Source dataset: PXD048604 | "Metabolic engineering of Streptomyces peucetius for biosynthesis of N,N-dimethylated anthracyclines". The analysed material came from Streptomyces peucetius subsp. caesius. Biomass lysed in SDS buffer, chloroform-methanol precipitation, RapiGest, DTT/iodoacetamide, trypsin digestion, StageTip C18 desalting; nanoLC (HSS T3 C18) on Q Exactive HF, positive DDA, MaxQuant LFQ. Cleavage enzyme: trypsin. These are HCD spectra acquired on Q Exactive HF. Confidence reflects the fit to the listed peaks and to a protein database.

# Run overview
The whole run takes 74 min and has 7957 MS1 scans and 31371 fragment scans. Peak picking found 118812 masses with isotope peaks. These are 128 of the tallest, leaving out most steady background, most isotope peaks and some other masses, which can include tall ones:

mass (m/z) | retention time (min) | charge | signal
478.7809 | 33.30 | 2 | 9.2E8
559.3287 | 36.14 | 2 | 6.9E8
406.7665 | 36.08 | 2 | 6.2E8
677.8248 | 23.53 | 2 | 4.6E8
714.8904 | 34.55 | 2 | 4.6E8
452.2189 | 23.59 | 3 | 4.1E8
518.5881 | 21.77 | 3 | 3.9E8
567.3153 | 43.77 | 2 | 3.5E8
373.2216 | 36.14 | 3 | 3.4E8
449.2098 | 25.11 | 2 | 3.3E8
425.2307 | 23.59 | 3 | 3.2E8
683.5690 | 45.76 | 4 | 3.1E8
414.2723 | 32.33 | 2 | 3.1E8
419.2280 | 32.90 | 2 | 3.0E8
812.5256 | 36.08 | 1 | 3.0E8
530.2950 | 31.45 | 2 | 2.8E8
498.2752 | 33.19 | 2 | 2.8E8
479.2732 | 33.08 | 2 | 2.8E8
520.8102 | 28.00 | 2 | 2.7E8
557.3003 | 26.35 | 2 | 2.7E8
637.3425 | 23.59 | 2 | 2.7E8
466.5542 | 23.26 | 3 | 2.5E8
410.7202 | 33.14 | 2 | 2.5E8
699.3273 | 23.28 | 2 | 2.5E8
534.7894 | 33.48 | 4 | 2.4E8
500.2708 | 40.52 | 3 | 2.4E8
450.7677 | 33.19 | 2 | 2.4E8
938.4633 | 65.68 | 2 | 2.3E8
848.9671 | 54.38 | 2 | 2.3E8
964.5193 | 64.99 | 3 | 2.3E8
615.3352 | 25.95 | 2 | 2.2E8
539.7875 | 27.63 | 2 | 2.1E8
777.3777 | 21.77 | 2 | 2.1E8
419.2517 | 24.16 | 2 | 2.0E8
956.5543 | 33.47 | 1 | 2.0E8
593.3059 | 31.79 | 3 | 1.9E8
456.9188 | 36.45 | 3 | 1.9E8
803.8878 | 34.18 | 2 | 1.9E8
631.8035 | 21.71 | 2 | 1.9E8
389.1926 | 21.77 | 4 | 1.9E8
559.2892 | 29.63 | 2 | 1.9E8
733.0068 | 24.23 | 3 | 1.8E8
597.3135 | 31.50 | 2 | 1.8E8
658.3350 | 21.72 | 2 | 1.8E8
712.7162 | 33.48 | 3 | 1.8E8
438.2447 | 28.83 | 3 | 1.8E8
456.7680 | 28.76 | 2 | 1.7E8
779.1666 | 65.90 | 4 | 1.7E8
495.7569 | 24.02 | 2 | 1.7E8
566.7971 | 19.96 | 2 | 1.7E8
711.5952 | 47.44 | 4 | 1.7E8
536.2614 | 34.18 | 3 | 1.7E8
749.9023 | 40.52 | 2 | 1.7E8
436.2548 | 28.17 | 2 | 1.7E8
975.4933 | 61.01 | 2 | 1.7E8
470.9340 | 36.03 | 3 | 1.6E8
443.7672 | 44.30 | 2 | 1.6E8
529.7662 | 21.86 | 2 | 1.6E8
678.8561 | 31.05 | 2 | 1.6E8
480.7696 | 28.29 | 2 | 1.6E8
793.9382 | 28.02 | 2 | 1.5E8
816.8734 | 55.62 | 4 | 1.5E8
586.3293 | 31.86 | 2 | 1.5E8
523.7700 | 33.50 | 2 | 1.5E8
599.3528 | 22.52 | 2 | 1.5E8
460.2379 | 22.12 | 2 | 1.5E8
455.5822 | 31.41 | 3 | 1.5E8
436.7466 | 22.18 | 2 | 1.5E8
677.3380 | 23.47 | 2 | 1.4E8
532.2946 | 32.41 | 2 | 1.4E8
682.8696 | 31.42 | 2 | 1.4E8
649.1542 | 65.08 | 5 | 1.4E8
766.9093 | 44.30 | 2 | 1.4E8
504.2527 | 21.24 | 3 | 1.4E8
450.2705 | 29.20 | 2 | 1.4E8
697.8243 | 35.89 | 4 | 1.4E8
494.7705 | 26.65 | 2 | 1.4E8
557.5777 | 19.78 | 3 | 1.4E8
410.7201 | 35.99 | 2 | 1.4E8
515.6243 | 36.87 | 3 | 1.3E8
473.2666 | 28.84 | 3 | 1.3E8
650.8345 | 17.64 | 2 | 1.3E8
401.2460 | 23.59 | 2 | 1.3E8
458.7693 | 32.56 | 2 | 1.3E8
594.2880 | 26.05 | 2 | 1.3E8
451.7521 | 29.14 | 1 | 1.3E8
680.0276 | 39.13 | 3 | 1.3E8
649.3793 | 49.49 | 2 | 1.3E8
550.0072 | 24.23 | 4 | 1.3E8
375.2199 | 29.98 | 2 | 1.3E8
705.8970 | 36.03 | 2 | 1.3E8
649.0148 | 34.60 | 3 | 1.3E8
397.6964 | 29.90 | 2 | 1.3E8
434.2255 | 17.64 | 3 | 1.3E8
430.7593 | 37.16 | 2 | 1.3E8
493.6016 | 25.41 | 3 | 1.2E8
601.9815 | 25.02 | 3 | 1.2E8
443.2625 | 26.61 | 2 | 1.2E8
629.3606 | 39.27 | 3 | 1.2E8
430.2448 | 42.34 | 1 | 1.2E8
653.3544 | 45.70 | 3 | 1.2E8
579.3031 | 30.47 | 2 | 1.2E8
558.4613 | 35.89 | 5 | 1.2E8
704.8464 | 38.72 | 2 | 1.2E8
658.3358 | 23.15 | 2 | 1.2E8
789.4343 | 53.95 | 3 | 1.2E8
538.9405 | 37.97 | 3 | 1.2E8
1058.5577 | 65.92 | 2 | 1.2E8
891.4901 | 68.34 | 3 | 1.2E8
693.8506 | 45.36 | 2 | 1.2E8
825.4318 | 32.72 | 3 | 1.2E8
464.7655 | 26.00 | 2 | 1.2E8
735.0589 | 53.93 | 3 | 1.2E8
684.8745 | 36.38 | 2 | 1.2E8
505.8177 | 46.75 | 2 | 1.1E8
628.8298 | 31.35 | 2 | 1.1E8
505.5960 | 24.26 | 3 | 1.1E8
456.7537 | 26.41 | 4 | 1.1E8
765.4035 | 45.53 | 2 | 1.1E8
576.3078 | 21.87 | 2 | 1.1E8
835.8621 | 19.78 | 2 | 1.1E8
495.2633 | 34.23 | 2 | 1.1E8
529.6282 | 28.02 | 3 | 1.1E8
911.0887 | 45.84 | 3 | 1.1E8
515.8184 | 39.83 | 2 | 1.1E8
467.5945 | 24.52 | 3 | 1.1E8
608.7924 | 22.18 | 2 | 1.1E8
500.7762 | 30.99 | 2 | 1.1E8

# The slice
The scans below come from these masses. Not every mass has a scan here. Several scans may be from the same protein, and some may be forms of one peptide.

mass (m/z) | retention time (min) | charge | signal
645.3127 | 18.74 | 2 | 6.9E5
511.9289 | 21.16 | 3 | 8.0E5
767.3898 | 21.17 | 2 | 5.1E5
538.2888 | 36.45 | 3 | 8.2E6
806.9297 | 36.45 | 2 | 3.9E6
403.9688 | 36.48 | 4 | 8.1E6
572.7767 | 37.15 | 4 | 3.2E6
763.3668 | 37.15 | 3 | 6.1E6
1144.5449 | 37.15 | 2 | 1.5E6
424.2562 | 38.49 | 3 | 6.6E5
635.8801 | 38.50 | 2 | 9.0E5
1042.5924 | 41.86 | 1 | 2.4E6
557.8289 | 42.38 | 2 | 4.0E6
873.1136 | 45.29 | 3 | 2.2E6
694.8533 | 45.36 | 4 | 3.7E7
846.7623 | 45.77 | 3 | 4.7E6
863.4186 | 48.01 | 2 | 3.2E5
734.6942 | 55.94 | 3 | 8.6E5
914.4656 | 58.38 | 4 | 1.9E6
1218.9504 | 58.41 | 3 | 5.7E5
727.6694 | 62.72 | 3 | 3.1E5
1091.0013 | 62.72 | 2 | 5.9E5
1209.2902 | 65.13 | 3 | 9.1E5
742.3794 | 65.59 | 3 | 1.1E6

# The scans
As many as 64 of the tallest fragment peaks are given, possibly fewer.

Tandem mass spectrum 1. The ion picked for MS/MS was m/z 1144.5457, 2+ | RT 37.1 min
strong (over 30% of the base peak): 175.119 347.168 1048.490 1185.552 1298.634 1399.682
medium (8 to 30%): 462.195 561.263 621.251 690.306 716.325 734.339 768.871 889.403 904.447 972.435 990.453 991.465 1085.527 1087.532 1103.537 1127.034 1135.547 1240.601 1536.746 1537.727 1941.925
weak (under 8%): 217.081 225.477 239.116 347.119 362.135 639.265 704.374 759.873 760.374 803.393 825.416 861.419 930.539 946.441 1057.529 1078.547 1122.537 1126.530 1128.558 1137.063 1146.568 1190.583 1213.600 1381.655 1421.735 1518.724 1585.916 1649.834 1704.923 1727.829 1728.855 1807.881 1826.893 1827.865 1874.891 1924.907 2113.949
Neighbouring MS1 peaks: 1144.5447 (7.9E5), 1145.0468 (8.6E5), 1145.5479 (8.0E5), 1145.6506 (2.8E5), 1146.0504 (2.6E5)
Top hit: DTYTGTLHTLHGSTIEVDGDR (0.99)
Identified fragments: y1 = 175.119; b2 = 217.081; internal-HT = 239.116; y3 = 347.168; b3-18 = 362.135; y4 = 462.195; y5 = 561.263; b6-18 = 621.251; b6 = 639.265; y6 = 690.306; b7-18 = 734.339; y14-18^2+ = 759.873; y14-18^2+ isotope = 760.374; y14^2+ = 768.871; y7 = 803.393; y15^2+ = 825.416; b8 = 889.403; y8 = 904.447; b9-18 = 972.435; b9 = 990.453; y9 = 991.465; y10 = 1048.490; b10-18 = 1085.527; b10 = 1103.537; p-18^2+ = 1135.547; y11 = 1185.552; b11 = 1240.601; y12 = 1298.634; y13-18 = 1381.655; y13 = 1399.682; y14-18 = 1518.724; y14 = 1536.746; y15 = 1649.834; b16 = 1727.829; y17 = 1807.881; b17 = 1826.893; b18 = 1941.925; b20 = 2113.949

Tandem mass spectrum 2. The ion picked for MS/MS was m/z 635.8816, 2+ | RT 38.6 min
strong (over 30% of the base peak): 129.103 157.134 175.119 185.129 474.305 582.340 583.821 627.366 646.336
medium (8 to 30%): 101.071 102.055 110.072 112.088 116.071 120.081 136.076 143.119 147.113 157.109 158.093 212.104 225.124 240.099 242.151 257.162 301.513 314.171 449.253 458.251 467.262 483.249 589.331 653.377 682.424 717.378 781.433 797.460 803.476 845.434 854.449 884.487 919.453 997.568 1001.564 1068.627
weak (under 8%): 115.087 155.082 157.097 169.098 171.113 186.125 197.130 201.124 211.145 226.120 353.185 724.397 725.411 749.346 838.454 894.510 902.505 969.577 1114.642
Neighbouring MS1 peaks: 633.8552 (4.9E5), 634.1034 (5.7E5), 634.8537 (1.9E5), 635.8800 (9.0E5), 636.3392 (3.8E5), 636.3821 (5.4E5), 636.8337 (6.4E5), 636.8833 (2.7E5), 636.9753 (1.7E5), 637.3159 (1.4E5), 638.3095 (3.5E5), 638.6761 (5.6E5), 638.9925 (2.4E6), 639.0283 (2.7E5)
Top hit: RLVVVDDSIVR (0.99)
Source protein: Amidophosphoribosyltransferase (purF, A0ABY6IAY2)
Identified fragments: immonium R-17 = 112.088; y1-18 = 157.109; y1-17 = 158.093; y1 = 175.119; y2-17 = 257.162; internal-VVD = 314.171; y4 = 474.305; y5 = 589.331; p-17^2+ = 627.366; b6 = 682.424; b7 = 797.460; b8 = 884.487; y8 = 902.505; a9 = 969.577; b9 = 997.568; y9 = 1001.564; y10 = 1114.642

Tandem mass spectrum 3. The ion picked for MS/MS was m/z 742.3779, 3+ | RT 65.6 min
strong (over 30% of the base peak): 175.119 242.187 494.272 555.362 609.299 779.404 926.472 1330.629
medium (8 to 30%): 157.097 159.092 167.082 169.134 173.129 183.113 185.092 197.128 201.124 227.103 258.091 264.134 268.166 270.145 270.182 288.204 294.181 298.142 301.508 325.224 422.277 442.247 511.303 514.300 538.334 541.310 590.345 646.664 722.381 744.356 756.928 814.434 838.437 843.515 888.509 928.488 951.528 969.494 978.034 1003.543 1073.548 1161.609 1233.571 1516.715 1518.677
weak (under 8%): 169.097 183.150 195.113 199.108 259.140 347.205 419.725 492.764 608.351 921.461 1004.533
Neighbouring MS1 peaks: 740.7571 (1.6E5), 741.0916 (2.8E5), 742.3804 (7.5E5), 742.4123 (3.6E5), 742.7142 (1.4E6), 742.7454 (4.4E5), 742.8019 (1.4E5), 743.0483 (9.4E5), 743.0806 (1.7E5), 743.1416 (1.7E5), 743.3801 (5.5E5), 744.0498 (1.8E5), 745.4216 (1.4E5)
Top hit: ISSPPVKWPC(cam)FFGIDFATR (0.99)
Source protein: Amidophosphoribosyltransferase (purF, A0ABY6IAY2)
Identified fragments: internal-SP-28 = 157.097; immonium W = 159.092; internal-SP-18 = 167.082; internal-PV-28 = 169.134; a2 = 173.129; y1 = 175.119; b2-18 = 183.113; internal-SP = 185.092; internal-PP = 195.113; internal-PV = 197.128; b2 = 201.124; internal-PC(cam) = 258.091; y2-17 = 259.140; b3-18 = 270.145; internal-PPV = 294.181; internal-PVK = 325.224; y3 = 347.205; internal-PPVK = 422.277; y4 = 494.272; internal-PVKW = 511.303; y5 = 609.299; y16^3+ = 646.664; y6 = 722.381; y7 = 779.404; y8 = 926.472; y16^2+ = 969.494; y9 = 1073.548; y10 = 1233.571; y11 = 1330.629; y12 = 1516.715

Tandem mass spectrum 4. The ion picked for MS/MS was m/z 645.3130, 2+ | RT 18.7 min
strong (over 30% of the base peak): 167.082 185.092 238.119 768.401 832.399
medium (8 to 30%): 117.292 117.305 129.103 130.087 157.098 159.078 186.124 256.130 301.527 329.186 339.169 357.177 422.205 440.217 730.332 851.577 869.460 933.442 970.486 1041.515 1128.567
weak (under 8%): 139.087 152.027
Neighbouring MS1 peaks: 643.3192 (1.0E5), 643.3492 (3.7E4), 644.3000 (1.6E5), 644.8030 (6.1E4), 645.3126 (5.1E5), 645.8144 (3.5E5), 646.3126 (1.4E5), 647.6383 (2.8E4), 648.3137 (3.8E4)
Top hit: PSATTPTM(ox)SAGPR (0.90)
Identified fragments: a2 = 157.098; internal-SA = 159.078; b2-18 = 167.082; b2 = 185.092; b3-18 = 238.119; b3 = 256.130; b4-18 = 339.169; b4 = 357.177; b5-18 = 440.217; y8-64 = 768.401; y8 = 832.399; y9 = 933.442; y12-64 = 1128.567

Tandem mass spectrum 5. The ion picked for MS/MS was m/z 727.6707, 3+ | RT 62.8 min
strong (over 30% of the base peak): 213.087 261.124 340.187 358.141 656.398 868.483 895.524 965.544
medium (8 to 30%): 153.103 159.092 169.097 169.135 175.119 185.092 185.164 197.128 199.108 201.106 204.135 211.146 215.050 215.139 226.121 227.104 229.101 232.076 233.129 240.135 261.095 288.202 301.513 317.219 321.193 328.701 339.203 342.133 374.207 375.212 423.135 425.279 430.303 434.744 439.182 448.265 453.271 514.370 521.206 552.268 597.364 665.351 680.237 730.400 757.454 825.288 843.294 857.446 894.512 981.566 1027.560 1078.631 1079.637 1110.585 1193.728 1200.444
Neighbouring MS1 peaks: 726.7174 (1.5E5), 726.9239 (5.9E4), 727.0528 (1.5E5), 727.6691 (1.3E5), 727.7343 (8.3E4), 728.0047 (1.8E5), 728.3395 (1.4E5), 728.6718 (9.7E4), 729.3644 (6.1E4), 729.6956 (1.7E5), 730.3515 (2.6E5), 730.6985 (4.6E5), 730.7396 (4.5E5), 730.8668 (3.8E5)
Top hit: AC(cam)FDGEYPMELPDPELLGK (0.99)
Source protein: Amidophosphoribosyltransferase (purF, A0ABY6IAY2)
Identified fragments: y2 = 204.135; b2 = 232.076; y3 = 317.219; y6^2+ = 328.701; internal-ELP = 340.187; internal-DPE = 342.133; internal-PME = 358.141; internal-C(cam)FD = 423.135; y4 = 430.303; y8^2+ = 434.744; internal-PDPE = 439.182; internal-PELL = 453.271; internal-EYPM = 521.206; internal-PDPEL = 552.268; y6 = 656.398; internal-PDPELL = 665.351; b6 = 680.237; b7-18 = 825.288; b7 = 843.294; y8 = 868.483; y9 = 981.566; b10 = 1200.444

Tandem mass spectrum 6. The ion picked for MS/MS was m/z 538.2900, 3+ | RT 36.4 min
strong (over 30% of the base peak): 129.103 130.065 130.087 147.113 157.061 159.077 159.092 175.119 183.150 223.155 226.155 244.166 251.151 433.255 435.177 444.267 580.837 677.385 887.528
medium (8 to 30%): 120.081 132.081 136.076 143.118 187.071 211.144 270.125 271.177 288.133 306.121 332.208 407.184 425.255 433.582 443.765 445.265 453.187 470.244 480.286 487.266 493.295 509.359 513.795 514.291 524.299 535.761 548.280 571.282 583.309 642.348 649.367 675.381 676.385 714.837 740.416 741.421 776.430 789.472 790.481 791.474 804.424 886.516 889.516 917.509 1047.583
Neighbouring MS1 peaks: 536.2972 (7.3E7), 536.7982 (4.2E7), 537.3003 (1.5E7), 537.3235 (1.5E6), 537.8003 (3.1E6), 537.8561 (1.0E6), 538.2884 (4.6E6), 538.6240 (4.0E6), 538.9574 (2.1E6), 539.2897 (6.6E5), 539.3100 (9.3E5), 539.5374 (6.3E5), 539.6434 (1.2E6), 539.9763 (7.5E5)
Top hit: EWHLVARPHGWPK (0.99)
Identified fragments: y1-18 = 129.103; y1-17 = 130.087; y1 = 147.113; immonium W = 159.092; y2-18 = 226.155; y2 = 244.166; a2 = 288.133; b3-18 = 435.177; b3 = 453.187; y4-17 = 470.244; y4 = 487.266; y9^2+ = 524.299; y10^2+ = 580.837; b10-18^2+ = 583.309; y11^2+ = 649.367; y9 = 1047.583

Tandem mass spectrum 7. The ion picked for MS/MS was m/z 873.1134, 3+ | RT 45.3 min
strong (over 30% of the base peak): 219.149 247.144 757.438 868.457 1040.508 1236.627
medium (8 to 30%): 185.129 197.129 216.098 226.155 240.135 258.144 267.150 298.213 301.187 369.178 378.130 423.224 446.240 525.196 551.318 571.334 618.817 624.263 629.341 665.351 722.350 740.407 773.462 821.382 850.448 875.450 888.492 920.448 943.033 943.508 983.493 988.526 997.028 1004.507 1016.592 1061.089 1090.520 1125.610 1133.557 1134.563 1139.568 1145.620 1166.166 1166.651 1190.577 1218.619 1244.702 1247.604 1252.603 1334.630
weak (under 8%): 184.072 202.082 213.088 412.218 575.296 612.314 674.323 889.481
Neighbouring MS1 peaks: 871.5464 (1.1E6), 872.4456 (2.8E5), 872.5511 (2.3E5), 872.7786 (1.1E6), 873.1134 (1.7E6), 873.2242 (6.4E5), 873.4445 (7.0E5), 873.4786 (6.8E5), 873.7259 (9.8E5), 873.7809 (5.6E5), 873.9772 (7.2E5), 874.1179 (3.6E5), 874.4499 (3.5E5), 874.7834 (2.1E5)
Top hit: no peptide assigned
Several fragments fit a peptide of similar m/z: AIILSGGPSSVYAEGAPR [z=2] - b2 = 185.129; b3 = 298.213; y11 = 1133.557; b12 = 1145.620; y12 = 1190.577; y13 = 1247.604; y14 = 1334.630

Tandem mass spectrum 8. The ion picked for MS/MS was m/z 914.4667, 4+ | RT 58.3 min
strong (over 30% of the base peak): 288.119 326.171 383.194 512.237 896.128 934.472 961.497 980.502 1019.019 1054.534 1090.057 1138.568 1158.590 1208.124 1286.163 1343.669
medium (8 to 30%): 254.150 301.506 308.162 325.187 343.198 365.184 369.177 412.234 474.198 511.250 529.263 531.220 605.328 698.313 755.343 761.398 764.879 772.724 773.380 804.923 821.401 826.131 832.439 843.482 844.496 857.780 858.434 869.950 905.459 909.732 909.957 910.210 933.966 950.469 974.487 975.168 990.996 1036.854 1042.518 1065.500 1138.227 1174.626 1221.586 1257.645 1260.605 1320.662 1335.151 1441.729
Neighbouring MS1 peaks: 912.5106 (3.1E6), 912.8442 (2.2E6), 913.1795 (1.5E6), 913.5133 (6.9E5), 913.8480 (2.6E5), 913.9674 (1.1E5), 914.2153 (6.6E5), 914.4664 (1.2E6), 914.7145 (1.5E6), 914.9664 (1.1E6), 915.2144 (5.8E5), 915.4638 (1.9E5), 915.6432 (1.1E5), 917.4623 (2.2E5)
Top hit: QITGEWGPVN(deam)GVVHAAGIEEGRNFSLLSETTVER at M+1 (0.80); else QITGEWGPVNGVVHAAGIEEGRNFSLLSETTVER at M+2 (0.10)
The extra dalton could be deamidation or an isotope peak.
Identified fragments (first sequence): internal-GPV = 254.150; internal-TGE = 288.119; b3-18 = 325.187; b3-17 = 326.171; b3 = 343.198; internal-GPVN(deam) = 369.177; b4-17 = 383.194; internal-TGEW = 474.198; b5-18 = 511.250; b5-17 = 512.237; b5 = 529.263; y5 = 605.328; b6-17 = 698.313; b7-17 = 755.343; b15-18^2+ = 764.879; y21^3+ = 772.724; y14^2+ = 804.923; y7 = 821.401; y24^3+ = 857.780; y25^3+ = 896.128; p-17^4+ = 909.957; p-17^4+ isotope = 910.210; y16^2+ = 933.966; y8 = 934.472; b9-18 = 950.469; y27^3+ = 961.497; y28^3+ = 980.502; y18^2+ = 1019.019; y29^3+ = 1042.518; y19^2+ = 1054.534; b10-18 = 1065.500; y20^2+ = 1090.057; y32^3+ = 1138.227; y32^3+ isotope = 1138.568; y21^2+ = 1158.590; y22^2+ = 1208.124; b12-18 = 1221.586; y23^2+ = 1257.645; b24^2+ = 1260.605; y24^2+ = 1286.163; b13-18 = 1320.662; y25-17^2+ = 1335.151; y25^2+ = 1343.669; y27^2+ = 1441.729

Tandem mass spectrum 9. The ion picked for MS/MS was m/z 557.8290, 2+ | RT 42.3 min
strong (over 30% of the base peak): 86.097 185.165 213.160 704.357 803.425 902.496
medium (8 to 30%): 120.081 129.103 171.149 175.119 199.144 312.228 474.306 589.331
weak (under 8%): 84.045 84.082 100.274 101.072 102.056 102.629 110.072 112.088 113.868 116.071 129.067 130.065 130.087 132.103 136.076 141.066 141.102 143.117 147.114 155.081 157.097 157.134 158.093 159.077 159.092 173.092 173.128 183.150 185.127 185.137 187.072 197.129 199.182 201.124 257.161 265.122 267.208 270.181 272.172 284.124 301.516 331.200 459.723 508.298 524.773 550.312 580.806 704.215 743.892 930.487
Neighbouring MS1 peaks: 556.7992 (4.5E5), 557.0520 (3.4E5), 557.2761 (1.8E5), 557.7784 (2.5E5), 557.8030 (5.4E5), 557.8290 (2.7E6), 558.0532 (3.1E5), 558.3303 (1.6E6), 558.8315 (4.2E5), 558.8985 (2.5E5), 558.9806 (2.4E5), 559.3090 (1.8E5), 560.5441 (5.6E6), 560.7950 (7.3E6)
Relative to scan 2, the neutral mass is about 156.11 Da lighter. Recurring here: scan 2's y1, y4, y5 and y8.
Top hit: LVVVDDSIVR (0.99)
Source protein: Amidophosphoribosyltransferase (purF, A0ABY6IAY2)
Identified fragments: immonium L/I = 86.097; immonium R-17 = 112.088; y1-17 = 158.093; internal-VV-28 = 171.149; internal-SI-28 = 173.128; y1 = 175.119; a2 = 185.165; internal-VV = 199.144; internal-SI = 201.124; b2 = 213.160; y2-17 = 257.161; b3 = 312.228; y4 = 474.306; y5 = 589.331; y6 = 704.357; y7 = 803.425; y8 = 902.496

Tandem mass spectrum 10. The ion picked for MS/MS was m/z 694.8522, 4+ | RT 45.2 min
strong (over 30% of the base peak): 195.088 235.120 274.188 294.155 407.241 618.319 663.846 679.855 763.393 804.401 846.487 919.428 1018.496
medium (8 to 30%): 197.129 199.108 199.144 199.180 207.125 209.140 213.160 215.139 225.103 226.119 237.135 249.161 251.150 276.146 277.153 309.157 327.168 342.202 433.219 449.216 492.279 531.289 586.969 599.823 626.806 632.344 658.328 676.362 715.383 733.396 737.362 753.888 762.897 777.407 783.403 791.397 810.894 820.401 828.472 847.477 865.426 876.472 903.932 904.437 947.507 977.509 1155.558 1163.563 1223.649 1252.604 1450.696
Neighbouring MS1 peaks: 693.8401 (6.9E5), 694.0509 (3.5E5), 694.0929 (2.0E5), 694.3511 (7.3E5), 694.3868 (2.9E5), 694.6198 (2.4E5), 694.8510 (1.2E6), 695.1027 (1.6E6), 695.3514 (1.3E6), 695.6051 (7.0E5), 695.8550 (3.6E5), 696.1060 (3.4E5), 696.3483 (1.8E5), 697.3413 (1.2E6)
Top hit: HGVLPQTLHVDEPSPHIDWDAGDIK (0.90)
Source protein: Polyketide synthase (C4TAQ9)
Identified fragments: b2 = 195.088; b3-18 = 276.146; b3 = 294.155; internal-PQT-18 = 309.157; internal-PQT = 327.168; b4 = 407.241; b9^2+ = 492.279; y6 = 618.319; b6 = 632.344; b18^3+ = 658.328; b12^2+ = 663.846; b7-18 = 715.383; b7 = 733.396; y7 = 804.401; b8-18 = 828.472; b8 = 846.487; y8 = 919.428; y13 = 1450.696

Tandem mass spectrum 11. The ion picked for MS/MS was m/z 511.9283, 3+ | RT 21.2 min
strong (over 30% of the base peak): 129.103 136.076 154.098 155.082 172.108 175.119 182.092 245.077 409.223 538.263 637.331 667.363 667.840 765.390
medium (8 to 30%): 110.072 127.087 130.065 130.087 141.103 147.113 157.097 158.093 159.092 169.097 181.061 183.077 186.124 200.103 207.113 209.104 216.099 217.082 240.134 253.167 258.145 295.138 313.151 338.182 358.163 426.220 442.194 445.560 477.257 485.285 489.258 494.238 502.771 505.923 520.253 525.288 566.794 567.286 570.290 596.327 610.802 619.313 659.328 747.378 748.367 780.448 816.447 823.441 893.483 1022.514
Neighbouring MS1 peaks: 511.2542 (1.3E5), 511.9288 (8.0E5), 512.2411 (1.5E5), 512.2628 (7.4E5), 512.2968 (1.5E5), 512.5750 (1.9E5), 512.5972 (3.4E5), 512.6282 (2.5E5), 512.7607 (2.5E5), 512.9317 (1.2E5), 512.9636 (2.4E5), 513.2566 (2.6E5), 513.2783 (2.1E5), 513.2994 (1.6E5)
Top hit: QAPSQEKQVEAYR (0.99)
Identified fragments: immonium Y = 136.076; internal-AP-28 = 141.103; y1-17 = 158.093; internal-AP = 169.097; a2 = 172.108; y1 = 175.119; b2-18 = 182.092; b2-17 = 183.077; b2 = 200.103; internal-SQ = 216.099; internal-EK-18 = 240.134; internal-EK = 258.145; internal-PSQ-18 = 295.138; internal-PSQ = 313.151; y2 = 338.182; y3 = 409.223; internal-PSQE = 442.194; y11^3+ = 445.560; b5-18 = 494.238; p-18^3+ = 505.923; y4-18 = 520.253; y4 = 538.263; y9-18^2+ = 566.794; y9-17^2+ = 567.286; internal-PSQEK = 570.290; y10-17^2+ = 610.802; y10^2+ = 619.313; y5 = 637.331; y11-17^2+ = 659.328; y11^2+ = 667.840; y6-18 = 747.378; y6-17 = 748.367; y6 = 765.390; y7 = 893.483

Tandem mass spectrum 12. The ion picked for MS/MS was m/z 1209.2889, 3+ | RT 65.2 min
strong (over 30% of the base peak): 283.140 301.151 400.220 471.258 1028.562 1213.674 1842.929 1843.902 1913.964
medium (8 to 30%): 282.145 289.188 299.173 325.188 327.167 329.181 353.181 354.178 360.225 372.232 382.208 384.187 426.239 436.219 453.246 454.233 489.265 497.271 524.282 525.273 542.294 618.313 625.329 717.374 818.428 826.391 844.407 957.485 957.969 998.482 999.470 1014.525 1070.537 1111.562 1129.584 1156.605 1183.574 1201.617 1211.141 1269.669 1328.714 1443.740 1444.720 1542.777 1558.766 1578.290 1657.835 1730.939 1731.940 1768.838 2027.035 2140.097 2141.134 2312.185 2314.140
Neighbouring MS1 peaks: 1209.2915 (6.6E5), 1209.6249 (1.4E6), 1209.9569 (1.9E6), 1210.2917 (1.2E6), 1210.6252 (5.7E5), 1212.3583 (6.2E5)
Top hit: ATQVAATNDTDLITALLAGQVDDDGKPLTVEEAAAK (0.99)
Source protein: Amidophosphoribosyltransferase (purF, A0ABY6IAY2)
Identified fragments: b3-18 = 283.140; y3 = 289.188; internal-QVA = 299.173; b3 = 301.151; internal-TQV = 329.181; y4 = 360.225; b4-18 = 382.208; b4 = 400.220; b5-18 = 453.246; b5-17 = 454.233; b5 = 471.258; y5 = 489.265; b6-18 = 524.282; b6-17 = 525.273; b6 = 542.294; y6 = 618.313; b7-18 = 625.329; y7 = 717.374; y8 = 818.428; y19^2+ = 957.485; y10 = 1028.562; y23^2+ = 1156.605; b12-18 = 1183.574; y12 = 1213.674; y25^2+ = 1269.669; y13 = 1328.714; y14 = 1443.740; y30^2+ = 1542.777; y15 = 1558.766; y31^2+ = 1578.290; y16 = 1657.835; y17-17 = 1768.838; y18 = 1842.929; y19 = 1913.964; y20 = 2027.035; y21 = 2140.097; y23 = 2312.185

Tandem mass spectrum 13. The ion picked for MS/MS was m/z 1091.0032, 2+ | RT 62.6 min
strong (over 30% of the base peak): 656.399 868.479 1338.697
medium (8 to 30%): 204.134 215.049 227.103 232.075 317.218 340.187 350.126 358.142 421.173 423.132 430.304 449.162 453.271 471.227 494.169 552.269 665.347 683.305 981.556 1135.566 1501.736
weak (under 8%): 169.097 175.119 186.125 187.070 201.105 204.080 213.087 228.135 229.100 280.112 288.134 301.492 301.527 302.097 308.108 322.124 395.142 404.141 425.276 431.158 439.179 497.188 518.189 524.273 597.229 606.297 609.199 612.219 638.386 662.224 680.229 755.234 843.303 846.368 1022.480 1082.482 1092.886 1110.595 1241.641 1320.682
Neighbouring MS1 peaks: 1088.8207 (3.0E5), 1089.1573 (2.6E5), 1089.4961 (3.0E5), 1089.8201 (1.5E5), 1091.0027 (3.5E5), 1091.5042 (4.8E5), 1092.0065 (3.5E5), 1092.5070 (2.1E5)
The same neutral mass as scan 5, in a different charge state and at about the same time. The peaks in common include scan 5's b6, b7, y2, y3, y4, y6, y8 and y9.
Top hit: AC(cam)FDGEYPMELPDPELLGK (0.99)
Source protein: Amidophosphoribosyltransferase (purF, A0ABY6IAY2)
Identified fragments: y2-18 = 186.125; internal-GE = 187.070; internal-PM-28 = 201.105; a2 = 204.080; y2 = 204.134; internal-PD = 213.087; internal-PE = 227.103; internal-PM = 229.100; b2 = 232.075; internal-C(cam)F-28 = 280.112; internal-DGE = 302.097; internal-C(cam)F = 308.108; y3 = 317.218; internal-ELP = 340.187; internal-PME = 358.142; internal-C(cam)FD = 423.132; y4 = 430.304; internal-PDPE = 439.179; internal-PELL = 453.271; internal-PMEL = 471.227; b4 = 494.169; internal-PDPEL = 552.269; y6-18 = 638.386; y6 = 656.399; b6-18 = 662.224; internal-PDPELL = 665.347; b6 = 680.229; internal-PMELPD = 683.305; b7 = 843.303; y8 = 868.479; y9 = 981.556; p-17^2+ = 1082.482; y10 = 1110.595; y11 = 1241.641; y12-18 = 1320.682; y12 = 1338.697; y13 = 1501.736

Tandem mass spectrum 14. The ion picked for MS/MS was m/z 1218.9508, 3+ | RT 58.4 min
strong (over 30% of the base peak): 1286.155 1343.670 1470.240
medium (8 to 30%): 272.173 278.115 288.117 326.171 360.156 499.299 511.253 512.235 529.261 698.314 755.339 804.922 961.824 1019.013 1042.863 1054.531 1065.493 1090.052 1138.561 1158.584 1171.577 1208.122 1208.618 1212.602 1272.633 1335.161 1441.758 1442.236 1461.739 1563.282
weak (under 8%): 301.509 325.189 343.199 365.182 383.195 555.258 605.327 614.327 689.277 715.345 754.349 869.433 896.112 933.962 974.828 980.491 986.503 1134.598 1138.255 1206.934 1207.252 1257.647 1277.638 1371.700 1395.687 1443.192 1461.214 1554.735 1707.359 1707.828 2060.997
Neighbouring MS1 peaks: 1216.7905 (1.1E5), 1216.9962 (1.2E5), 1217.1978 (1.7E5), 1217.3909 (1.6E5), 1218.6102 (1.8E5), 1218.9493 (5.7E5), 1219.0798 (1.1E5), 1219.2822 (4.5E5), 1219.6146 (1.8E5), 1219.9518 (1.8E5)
Top hit: QITGEWGPVN(deam)GVVHAAGIEEGRNFSLLSETTVER at M+1 (0.90)
Identified fragments: internal-TGE = 288.117; b3-18 = 325.189; b3-17 = 326.171; b3 = 343.199; b4-17 = 383.195; b5-18 = 511.253; b5-17 = 512.235; b5 = 529.261; y5 = 605.327; b6-17 = 698.314; b6 = 715.345; b7-18 = 754.349; b7-17 = 755.339; y14^2+ = 804.922; y16^2+ = 933.962; y18^2+ = 1019.013; y19^2+ = 1054.531; b10-18 = 1065.493; y20^2+ = 1090.052; y10 = 1134.598; y21^2+ = 1158.584; y22^2+ = 1208.122; y22^2+ isotope = 1208.618; p-18^3+ = 1212.602; y23^2+ = 1257.647; y24-17^2+ = 1277.638; y24^2+ = 1286.155; y25-17^2+ = 1335.161; y25^2+ = 1343.670; y12 = 1395.687; y27^2+ = 1441.758; y28-18^2+ = 1461.214; y28-17^2+ = 1461.739; y28^2+ = 1470.240; y29^2+ = 1563.282

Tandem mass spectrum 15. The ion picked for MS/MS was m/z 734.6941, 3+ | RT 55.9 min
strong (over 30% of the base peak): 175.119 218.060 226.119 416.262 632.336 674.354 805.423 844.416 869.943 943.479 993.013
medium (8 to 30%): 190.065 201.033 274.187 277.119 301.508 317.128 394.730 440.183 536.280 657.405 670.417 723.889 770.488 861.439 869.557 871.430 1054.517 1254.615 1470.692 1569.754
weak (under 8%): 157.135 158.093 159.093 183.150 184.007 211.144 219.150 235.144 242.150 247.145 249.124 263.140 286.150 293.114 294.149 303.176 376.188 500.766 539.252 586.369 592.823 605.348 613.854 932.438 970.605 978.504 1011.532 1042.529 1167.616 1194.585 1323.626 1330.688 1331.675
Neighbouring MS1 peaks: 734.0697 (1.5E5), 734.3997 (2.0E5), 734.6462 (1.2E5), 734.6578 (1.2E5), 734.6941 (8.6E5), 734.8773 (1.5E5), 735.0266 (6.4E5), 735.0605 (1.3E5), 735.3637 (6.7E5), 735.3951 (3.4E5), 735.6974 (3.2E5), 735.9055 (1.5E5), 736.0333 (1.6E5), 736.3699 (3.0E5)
Top hit: GC(cam)VFEYVYLARPDTDIAGR (0.99)
Source protein: Amidophosphoribosyltransferase (purF, A0ABY6IAY2)
Identified fragments: y1-17 = 158.093; y1 = 175.119; a2 = 190.065; b2 = 218.060; internal-VF-28 = 219.150; internal-YV-28 = 235.144; internal-IAG = 242.150; internal-VF = 247.145; internal-FE-28 = 249.124; internal-YV = 263.140; internal-FE = 277.119; y3-17 = 286.150; internal-EY = 293.114; y3 = 303.176; b3 = 317.128; internal-VFE = 376.188; y4 = 416.262; internal-FEY = 440.183; y9^2+ = 500.766; y10^2+ = 536.280; internal-VFEY = 539.252; y11^2+ = 592.823; y6 = 632.336; y12^2+ = 674.354; y13^2+ = 723.889; y14^2+ = 805.423; y8 = 844.416; y15-17^2+ = 861.439; y15^2+ = 869.943; y16^2+ = 943.479; y17^2+ = 993.013; y11-17 = 1167.616; y12-17 = 1330.688

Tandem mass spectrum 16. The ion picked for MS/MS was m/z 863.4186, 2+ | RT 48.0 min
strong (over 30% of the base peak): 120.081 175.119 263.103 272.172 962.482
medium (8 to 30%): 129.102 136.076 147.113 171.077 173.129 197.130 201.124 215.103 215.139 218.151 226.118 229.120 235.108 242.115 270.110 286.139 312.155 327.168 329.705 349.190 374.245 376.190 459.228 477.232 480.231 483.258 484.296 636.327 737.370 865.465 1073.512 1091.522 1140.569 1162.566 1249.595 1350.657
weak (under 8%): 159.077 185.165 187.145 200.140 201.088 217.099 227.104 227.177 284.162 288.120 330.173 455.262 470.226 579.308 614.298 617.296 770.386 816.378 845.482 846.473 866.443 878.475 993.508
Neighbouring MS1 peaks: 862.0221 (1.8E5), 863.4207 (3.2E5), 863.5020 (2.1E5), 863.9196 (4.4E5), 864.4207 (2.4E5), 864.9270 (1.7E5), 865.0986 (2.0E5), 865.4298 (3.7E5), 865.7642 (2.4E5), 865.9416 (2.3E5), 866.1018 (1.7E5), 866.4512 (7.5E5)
Top hit: FDLTSAEPQTGVMMAK (0.99)
Identified fragments: immonium F = 120.081; y1-18 = 129.102; y1 = 147.113; internal-SA = 159.077; internal-LT-28 = 187.145; internal-LT-18 = 197.130; y2-18 = 200.140; internal-AE = 201.088; y2-17 = 201.124; internal-LT = 215.139; y2 = 218.151; internal-PQ = 226.118; internal-EP = 227.104; internal-DL = 229.120; a2 = 235.108; b2 = 263.103; internal-SAE-18 = 270.110; internal-SAE = 288.120; internal-PQT = 327.168; y3 = 349.190; b3 = 376.190; b4-18 = 459.228; b4 = 477.232; y4 = 480.231; internal-PQTGV = 483.258; y5 = 579.308; internal-PQTGVM = 614.298; b6-18 = 617.296; y6 = 636.327; y7 = 737.370; y9 = 962.482; y10-18 = 1073.512; y10 = 1091.522; y11 = 1162.566; y12 = 1249.595; y13 = 1350.657

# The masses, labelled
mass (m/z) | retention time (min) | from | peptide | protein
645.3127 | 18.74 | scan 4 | PSATTPTM(ox)SAGPR | -
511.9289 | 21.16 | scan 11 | QAPSQEKQVEAYR | -
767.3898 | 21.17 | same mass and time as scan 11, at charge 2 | QAPSQEKQVEAYR | -
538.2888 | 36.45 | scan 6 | EWHLVARPHGWPK | -
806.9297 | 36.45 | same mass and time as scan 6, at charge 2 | EWHLVARPHGWPK | -
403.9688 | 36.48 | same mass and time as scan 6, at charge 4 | EWHLVARPHGWPK | -
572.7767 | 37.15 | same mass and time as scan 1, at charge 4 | DTYTGTLHTLHGSTIEVDGDR | -
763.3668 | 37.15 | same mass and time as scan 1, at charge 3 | DTYTGTLHTLHGSTIEVDGDR | -
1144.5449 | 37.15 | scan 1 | DTYTGTLHTLHGSTIEVDGDR | -
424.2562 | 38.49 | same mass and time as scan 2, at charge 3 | RLVVVDDSIVR | purF
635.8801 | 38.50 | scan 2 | RLVVVDDSIVR | purF
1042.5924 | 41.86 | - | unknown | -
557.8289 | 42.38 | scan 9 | LVVVDDSIVR | purF
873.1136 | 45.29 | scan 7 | unknown | -
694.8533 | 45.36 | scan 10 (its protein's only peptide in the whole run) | HGVLPQTLHVDEPSPHIDWDAGDIK | Polyketide synthase (C4TAQ9) (rests on one peptide)
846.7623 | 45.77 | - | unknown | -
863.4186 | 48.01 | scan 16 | FDLTSAEPQTGVMMAK | -
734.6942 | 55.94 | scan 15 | GC(cam)VFEYVYLARPDTDIAGR | purF
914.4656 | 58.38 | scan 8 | QITGEWGPVN(deam)GVVHAAGIEEGRNFSLLSETTVER at M+1 (uncertain) | -
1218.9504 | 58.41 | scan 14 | QITGEWGPVN(deam)GVVHAAGIEEGRNFSLLSETTVER at M+1 | -
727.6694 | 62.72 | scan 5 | AC(cam)FDGEYPMELPDPELLGK | purF
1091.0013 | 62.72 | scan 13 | AC(cam)FDGEYPMELPDPELLGK | purF
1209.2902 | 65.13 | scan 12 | ATQVAATNDTDLITALLAGQVDDDGKPLTVEEAAAK | purF
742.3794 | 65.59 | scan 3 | ISSPPVKWPC(cam)FFGIDFATR | purF

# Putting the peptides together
- Scans 2, 3, 5, 9, 12, 13 and 15: 6 peptides of Amidophosphoribosyltransferase (purF, A0ABY6IAY2). These scans cover residues 147-182, 267-285, 372-382, 405-423 and 467-485 of its 505 residues.